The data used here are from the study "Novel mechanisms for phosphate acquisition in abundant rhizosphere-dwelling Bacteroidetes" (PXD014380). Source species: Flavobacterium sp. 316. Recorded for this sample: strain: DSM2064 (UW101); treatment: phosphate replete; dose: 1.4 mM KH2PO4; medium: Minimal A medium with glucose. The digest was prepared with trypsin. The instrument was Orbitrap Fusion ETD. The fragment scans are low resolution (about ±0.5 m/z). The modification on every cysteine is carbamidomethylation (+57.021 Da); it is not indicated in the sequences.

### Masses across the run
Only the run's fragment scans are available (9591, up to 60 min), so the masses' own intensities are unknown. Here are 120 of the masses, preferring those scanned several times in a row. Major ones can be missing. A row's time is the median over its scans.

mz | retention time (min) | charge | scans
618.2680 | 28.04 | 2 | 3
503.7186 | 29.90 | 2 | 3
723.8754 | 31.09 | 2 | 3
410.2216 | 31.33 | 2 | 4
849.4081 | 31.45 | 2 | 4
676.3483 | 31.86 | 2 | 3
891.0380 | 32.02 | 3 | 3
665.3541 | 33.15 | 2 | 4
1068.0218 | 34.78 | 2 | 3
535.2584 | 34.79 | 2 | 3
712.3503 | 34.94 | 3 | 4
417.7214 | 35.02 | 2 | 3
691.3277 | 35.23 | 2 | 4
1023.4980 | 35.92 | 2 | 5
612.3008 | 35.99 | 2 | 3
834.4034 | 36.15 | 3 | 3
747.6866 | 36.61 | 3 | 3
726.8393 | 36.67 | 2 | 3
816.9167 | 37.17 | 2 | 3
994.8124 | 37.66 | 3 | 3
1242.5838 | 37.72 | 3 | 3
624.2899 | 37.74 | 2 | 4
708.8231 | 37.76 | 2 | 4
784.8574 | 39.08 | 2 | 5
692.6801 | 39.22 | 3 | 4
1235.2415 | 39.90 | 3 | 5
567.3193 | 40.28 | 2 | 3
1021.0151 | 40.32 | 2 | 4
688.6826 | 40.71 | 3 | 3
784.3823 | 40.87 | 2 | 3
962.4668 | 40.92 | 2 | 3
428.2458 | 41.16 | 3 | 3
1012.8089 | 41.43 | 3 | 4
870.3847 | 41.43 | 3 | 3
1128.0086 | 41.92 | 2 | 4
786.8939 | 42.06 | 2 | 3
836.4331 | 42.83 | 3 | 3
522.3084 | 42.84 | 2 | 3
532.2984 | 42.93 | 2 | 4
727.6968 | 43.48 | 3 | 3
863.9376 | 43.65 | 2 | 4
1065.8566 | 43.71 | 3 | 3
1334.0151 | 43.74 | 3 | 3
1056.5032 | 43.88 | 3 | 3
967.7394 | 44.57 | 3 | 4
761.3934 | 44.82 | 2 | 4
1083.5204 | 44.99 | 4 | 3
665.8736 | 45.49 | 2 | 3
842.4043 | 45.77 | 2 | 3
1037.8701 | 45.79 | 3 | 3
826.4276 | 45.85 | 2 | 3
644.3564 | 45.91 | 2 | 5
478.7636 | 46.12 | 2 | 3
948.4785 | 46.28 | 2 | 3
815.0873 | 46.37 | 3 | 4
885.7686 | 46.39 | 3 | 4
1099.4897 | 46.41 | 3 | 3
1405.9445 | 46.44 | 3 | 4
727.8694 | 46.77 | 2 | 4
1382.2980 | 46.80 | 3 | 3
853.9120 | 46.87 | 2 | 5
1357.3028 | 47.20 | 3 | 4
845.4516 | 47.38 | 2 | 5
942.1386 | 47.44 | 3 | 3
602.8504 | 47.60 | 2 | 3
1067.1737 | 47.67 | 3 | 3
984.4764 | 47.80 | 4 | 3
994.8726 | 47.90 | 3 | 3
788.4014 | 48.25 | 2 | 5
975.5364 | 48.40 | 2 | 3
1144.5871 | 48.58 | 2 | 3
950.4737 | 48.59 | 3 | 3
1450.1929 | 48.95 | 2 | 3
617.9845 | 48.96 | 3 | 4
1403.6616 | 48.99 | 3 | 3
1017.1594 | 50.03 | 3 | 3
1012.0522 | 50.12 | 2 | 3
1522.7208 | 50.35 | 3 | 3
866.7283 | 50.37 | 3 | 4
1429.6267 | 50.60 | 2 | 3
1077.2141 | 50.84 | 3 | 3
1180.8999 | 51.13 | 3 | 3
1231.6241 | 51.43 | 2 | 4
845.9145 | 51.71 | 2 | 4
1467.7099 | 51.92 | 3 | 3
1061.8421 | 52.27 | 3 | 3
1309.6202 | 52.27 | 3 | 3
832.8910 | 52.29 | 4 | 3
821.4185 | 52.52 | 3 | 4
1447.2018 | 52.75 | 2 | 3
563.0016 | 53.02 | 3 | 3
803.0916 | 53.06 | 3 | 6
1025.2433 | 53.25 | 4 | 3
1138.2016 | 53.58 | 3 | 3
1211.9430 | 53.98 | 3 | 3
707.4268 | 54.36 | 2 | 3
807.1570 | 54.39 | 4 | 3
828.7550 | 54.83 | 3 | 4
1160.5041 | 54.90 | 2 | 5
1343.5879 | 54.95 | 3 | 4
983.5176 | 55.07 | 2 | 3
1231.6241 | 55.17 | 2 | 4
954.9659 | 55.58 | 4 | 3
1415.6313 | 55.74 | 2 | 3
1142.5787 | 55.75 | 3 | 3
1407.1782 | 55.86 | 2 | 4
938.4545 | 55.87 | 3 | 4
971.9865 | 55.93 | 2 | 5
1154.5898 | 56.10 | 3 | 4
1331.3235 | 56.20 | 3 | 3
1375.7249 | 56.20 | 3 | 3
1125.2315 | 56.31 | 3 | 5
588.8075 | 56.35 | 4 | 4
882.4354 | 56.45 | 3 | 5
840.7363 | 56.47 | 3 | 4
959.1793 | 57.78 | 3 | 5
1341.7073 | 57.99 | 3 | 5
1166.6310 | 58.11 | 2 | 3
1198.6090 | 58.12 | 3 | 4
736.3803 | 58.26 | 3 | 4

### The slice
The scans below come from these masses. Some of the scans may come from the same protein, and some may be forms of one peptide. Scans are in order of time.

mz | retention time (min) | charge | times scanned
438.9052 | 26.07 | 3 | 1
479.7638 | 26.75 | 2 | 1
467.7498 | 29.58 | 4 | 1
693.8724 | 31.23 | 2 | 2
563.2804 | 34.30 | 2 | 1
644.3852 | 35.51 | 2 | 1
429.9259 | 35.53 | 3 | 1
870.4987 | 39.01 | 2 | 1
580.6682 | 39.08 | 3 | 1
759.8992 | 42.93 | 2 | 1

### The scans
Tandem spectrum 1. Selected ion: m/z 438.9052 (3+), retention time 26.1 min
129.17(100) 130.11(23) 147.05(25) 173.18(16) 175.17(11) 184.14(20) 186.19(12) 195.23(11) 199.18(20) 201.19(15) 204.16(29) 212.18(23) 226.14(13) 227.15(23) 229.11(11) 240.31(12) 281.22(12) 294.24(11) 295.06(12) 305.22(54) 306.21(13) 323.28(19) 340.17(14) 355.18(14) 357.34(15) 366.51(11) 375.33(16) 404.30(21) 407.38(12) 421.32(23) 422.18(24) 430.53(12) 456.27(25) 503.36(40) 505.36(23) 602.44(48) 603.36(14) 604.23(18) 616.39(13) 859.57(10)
Peak annotations:
147.05  y1 +K
204.16  y2 +G
305.22  y3 +T
404.30  y4 +V
505.36  y5 +T
859.57  y8 +PEQ
430.53  y8^2
229.11  b2 +NN
129.17  y1-H2O
186.19  y2-H2O
616.39  y6-NH3
340.17  b3-NH3
201.19  a2
456.27  b4 or b8^2
Top candidate: NNKVPEQTVTGK, high
Protein: Por secretion system C-terminal sorting domain-containing protein (NU08_4542, A0A444VSI7, Flavobacterium anhuiense)

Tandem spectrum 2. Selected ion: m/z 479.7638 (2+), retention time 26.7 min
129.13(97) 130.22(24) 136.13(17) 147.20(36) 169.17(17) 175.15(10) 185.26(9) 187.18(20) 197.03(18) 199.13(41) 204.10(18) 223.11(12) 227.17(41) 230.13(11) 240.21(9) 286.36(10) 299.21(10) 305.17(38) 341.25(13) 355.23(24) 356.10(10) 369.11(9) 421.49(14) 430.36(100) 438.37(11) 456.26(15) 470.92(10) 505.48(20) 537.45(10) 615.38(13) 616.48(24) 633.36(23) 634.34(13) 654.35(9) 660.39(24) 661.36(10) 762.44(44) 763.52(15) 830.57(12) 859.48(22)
Compared with scan 1, this peptide measures about 356.18 Da lighter. Recurring here: scan 1's y1, y2, y3, y8 and y8^2.
Peak annotations:
147.20  y1 +K
204.10  y2 +G
305.17  y3 +T
633.36  y6 +QTV
762.44  y7 +E
859.48  y8 +P
430.36  y8^2
197.03  b2 +VP
654.35  b6
129.13  y1-H2O
615.38  y6-H2O
169.17  a2
470.92  prec-H2O^2
763.52  y7 isotope
Top candidate: VPEQTVTGK, high
Protein: Por secretion system C-terminal sorting domain-containing protein (NU08_4542, A0A444VSI7, Flavobacterium anhuiense)

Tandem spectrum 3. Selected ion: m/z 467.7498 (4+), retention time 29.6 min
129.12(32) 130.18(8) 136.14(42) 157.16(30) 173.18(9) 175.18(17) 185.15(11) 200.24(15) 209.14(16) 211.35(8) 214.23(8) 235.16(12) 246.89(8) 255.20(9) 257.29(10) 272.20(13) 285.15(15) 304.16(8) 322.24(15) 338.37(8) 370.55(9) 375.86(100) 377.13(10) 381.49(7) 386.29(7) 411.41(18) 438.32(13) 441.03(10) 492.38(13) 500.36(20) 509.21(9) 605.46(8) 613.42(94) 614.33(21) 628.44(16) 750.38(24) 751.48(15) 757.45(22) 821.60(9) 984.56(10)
Peak annotations:
175.18  y1 +R
272.20  y2 +P
386.29  y3 +N
500.36  y4 +N
628.44  y5 +K
757.45  y6 +E
984.56  y8 +NI
438.32  b4
509.21  b5 +A
157.16  y1-H2O
605.46  b6-NH3
255.20  y2-NH3 or b5^2
136.14  Imm-Y
Top candidate: KGDHAIYVNIEKNNPR, high
Protein: Por secretion system C-terminal sorting domain-containing protein (NU08_4542, A0A444VSI7, Flavobacterium anhuiense)

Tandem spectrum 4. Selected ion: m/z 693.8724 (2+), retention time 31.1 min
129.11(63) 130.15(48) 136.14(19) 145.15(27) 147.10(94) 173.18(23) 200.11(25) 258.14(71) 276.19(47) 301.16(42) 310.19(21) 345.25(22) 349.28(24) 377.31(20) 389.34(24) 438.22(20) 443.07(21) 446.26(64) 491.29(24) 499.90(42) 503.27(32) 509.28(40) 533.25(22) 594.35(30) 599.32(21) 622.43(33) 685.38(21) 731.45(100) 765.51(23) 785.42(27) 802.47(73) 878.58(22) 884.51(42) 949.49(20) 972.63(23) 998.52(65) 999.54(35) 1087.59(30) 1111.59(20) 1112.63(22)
Against scan 3, this peptide measures about 481.24 Da lighter. Shared peaks include that scan's b4 and b5. Shifted by that mass: that scan's y5 to 147.10 (y1 here), y6 to 276.19 (y2 here), y8 to 503.27 (y4 here).
Peak annotations:
147.10  y1 +K
276.19  y2 +E
389.34  y3 +I
503.27  y4 +N
765.51  y6 +YV
878.58  y7 +I
949.49  y8 +A
301.16  b3 +KGD
438.22  b4 +H
509.28  b5 +A
622.43  b6 +I
785.42  b7 +Y
884.51  b8 +V
998.52  b9 +N
499.90  b9^2
1111.59  b10 +I
129.11  y1-H2O
258.14  y2-H2O
491.29  b5-H2O
136.14  Imm-Y
999.54  b9 isotope
Top candidate: KGDHAIYVNIEK, high
Protein: Por secretion system C-terminal sorting domain-containing protein (NU08_4542, A0A444VSI7, Flavobacterium anhuiense)

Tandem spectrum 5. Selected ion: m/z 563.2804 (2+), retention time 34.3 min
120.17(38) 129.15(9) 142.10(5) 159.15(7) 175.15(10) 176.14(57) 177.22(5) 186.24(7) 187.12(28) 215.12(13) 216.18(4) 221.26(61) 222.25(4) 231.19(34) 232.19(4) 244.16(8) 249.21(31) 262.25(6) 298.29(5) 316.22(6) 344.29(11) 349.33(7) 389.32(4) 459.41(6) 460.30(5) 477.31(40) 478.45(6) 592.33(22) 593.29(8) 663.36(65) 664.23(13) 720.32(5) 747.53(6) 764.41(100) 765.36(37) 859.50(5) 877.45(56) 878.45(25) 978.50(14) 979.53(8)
Peak annotations:
175.15  y1 +R
262.25  y2 +S
349.33  y3 +S
477.31  y4 +Q
592.33  y5 +D
663.36  y6 +A
764.41  y7 +T
877.45  y8 +I
978.50  y9 +T
249.21  b2 +FT
244.16  y2-H2O
459.41  y4-H2O
747.53  y7-NH3
859.50  y8-H2O
231.19  b2-H2O
344.29  b3-H2O
221.26  a2
478.45  y4 isotope
593.29  y5 isotope
664.23  y6 isotope
765.36  y7 isotope
878.45  y8 isotope
979.53  y9 isotope
Top candidate: FTITADQSSR, high
Protein: Por secretion system C-terminal sorting domain-containing protein (NU08_4542, A0A444VSI7, Flavobacterium anhuiense)

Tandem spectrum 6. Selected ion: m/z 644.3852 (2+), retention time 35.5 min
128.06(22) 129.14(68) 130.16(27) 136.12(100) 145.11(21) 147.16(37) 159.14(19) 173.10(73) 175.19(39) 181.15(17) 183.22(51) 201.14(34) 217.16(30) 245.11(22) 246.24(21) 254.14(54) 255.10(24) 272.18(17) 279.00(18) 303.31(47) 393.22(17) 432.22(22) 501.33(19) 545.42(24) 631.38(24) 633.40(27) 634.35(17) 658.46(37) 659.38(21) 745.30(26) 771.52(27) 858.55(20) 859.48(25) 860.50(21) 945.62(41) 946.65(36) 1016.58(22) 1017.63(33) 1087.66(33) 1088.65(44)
Peak annotations:
175.19  y1 +R
303.31  y2 +K
432.22  y3 +E
545.42  y4 +L
658.46  y5 +L
771.52  y6 +I
858.55  y7 +S
945.62  y8 +S
1016.58  y9 +A
1087.66  y10 +A
201.14  b2 +VT
272.18  b3 +A
183.22  b2-H2O
254.14  b3-H2O
173.10  a2
659.38  y5 isotope
Top candidate: VTAASSILLEKR, high
Protein: Por secretion system C-terminal sorting domain-containing protein (NU08_4542, A0A444VSI7, Flavobacterium anhuiense)

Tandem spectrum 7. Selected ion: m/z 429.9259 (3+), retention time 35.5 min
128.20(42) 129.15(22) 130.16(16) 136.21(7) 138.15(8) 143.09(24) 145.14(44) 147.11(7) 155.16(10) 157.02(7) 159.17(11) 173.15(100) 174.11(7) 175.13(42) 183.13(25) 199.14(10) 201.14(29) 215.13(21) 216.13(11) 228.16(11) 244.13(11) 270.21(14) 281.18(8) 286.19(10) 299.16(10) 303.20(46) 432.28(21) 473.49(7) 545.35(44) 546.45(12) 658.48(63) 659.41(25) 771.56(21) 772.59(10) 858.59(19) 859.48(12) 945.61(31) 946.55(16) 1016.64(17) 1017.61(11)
The same neutral mass as scan 6, at another charge and at about the same time. Recurring here: that scan's y2, y3, y4, y5, y6, y7, y8 and y9.
Peak annotations:
175.13  y1 +R
303.20  y2 +K
432.28  y3 +E
545.35  y4 +L
658.48  y5 +L
771.56  y6 +I
858.59  y7 +S
945.61  y8 +S
473.49  y8^2
1016.64  y9 +A
201.14  b2 +VT
157.02  y1-H2O
286.19  y2-NH3
183.13  b2-H2O
173.15  a2
244.13  a3
546.45  y4 isotope
659.41  y5 isotope
772.59  y6 isotope
859.48  y7 isotope
946.55  y8 isotope
1017.61  y9 isotope
Top candidate: VTAASSILLEKR, high
Protein: Por secretion system C-terminal sorting domain-containing protein (NU08_4542, A0A444VSI7, Flavobacterium anhuiense)

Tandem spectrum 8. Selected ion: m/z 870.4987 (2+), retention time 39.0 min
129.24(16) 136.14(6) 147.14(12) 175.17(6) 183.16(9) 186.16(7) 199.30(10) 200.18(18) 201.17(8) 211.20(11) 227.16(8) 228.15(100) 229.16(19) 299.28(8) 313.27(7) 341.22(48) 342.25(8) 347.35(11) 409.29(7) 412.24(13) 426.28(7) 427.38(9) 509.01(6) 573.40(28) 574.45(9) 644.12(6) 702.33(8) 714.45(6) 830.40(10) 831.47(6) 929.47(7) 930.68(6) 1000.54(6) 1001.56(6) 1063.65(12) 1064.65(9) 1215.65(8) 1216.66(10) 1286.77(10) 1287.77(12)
Peak annotations:
147.14  y1 +K
347.35  y3 +SL
573.40  y5 +PE
702.33  y6 +E
830.40  y7 +K
929.47  y8 +V
1000.54  y9 +A
1215.65  y11 +NT
1286.77  y12 +A
644.12  y12^2
228.15  b2 +IN
341.22  b3 +I
129.24  y1-H2O
211.20  b2-NH3
200.18  a2
313.27  a3
426.28  a4
574.45  y5 isotope
831.47  y7 isotope
Top candidate: INIIANTAVKEPESLK, high
Protein: Por secretion system C-terminal sorting domain-containing protein (NU08_4542, A0A444VSI7, Flavobacterium anhuiense)

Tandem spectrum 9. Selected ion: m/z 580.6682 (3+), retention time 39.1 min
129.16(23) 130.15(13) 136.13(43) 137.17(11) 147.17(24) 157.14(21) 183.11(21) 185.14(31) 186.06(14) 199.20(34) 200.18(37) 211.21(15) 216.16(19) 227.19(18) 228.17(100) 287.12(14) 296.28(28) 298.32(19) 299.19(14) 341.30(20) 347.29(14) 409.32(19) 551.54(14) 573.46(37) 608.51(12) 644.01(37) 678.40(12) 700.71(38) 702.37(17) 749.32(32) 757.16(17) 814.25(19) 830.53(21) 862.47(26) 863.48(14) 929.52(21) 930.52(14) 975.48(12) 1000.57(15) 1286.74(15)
Same neutral mass as scan 8, at another charge and at about the same time. The peaks in common include scan 8's y3, y5, y6, y7, y8, y9, y12 and y12^2.
Peak annotations:
147.17  y1 +K
347.29  y3 +SL
573.46  y5 +PE
287.12  y5^2
702.37  y6 +E
830.53  y7 +K
929.52  y8 +V
1000.57  y9 +A
551.54  y10^2 +T
608.51  y11^2 +N
1286.74  y12 +A
644.01  y12^2
700.71  y13^2 +I
757.16  y14^2 +I
814.25  y15^2 +N
228.17  b2 +IN
341.30  b3 +I
129.16  y1-H2O
211.21  b2-NH3
200.18  a2
930.52  y8 isotope
Top candidate: INIIANTAVKEPESLK, high
Protein: Por secretion system C-terminal sorting domain-containing protein (NU08_4542, A0A444VSI7, Flavobacterium anhuiense)

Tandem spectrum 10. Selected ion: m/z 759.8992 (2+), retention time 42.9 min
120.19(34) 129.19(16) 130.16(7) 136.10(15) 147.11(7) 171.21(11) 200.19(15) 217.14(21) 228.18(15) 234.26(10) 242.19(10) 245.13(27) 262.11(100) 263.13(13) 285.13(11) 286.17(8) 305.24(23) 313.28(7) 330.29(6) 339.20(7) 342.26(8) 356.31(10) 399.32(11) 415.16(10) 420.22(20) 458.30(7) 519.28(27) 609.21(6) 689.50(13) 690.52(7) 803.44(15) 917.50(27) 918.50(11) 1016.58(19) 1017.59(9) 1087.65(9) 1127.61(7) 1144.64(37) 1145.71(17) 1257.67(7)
Peak annotations:
147.11  y1 +K
305.24  y3 +GT
420.22  y4 +D
519.28  y5 +V
689.50  y7 +GI
803.44  y8 +N
917.50  y9 +N
1016.58  y10 +V
1087.65  y11 +A
1144.64  y12 +G
1257.67  y13 +I
262.11  b2 +FN
129.19  y1-H2O
1127.61  y12-NH3
245.13  b2-NH3
415.16  b4-NH3
234.26  a2
690.52  y7 isotope
918.50  y9 isotope
1017.59  y10 isotope
1145.71  y12 isotope
Top candidate: FNIGAVNNGIVDGTK, high
Protein: Por secretion system C-terminal sorting domain-containing protein (NU08_4542, A0A444VSI7, Flavobacterium anhuiense)

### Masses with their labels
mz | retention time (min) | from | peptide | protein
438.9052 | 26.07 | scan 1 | NNKVPEQTVTGK | Por secretion system C-terminal sorting domain-containing protein (A0A444VSI7)
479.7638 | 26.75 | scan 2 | VPEQTVTGK | Por secretion system C-terminal sorting domain-containing protein (A0A444VSI7)
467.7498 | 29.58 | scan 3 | KGDHAIYVNIEKNNPR | Por secretion system C-terminal sorting domain-containing protein (A0A444VSI7)
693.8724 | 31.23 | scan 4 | KGDHAIYVNIEK | Por secretion system C-terminal sorting domain-containing protein (A0A444VSI7)
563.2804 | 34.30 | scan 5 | FTITADQSSR | Por secretion system C-terminal sorting domain-containing protein (A0A444VSI7)
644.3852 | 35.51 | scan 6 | VTAASSILLEKR | Por secretion system C-terminal sorting domain-containing protein (A0A444VSI7)
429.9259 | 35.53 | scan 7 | VTAASSILLEKR | Por secretion system C-terminal sorting domain-containing protein (A0A444VSI7)
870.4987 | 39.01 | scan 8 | INIIANTAVKEPESLK | Por secretion system C-terminal sorting domain-containing protein (A0A444VSI7)
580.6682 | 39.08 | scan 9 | INIIANTAVKEPESLK | Por secretion system C-terminal sorting domain-containing protein (A0A444VSI7)
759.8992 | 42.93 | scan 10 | FNIGAVNNGIVDGTK | Por secretion system C-terminal sorting domain-containing protein (A0A444VSI7)

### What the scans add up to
- Scans 1, 2, 3, 4, 5, 6, 7, 8, 9 and 10: 8 peptides of Por secretion system C-terminal sorting domain-containing protein (NU08_4542, A0A444VSI7, Flavobacterium anhuiense). These scans cover residues 76-91, 255-270, 275-286, 420-429, 453-464 and 550-564 of its 2759 residues.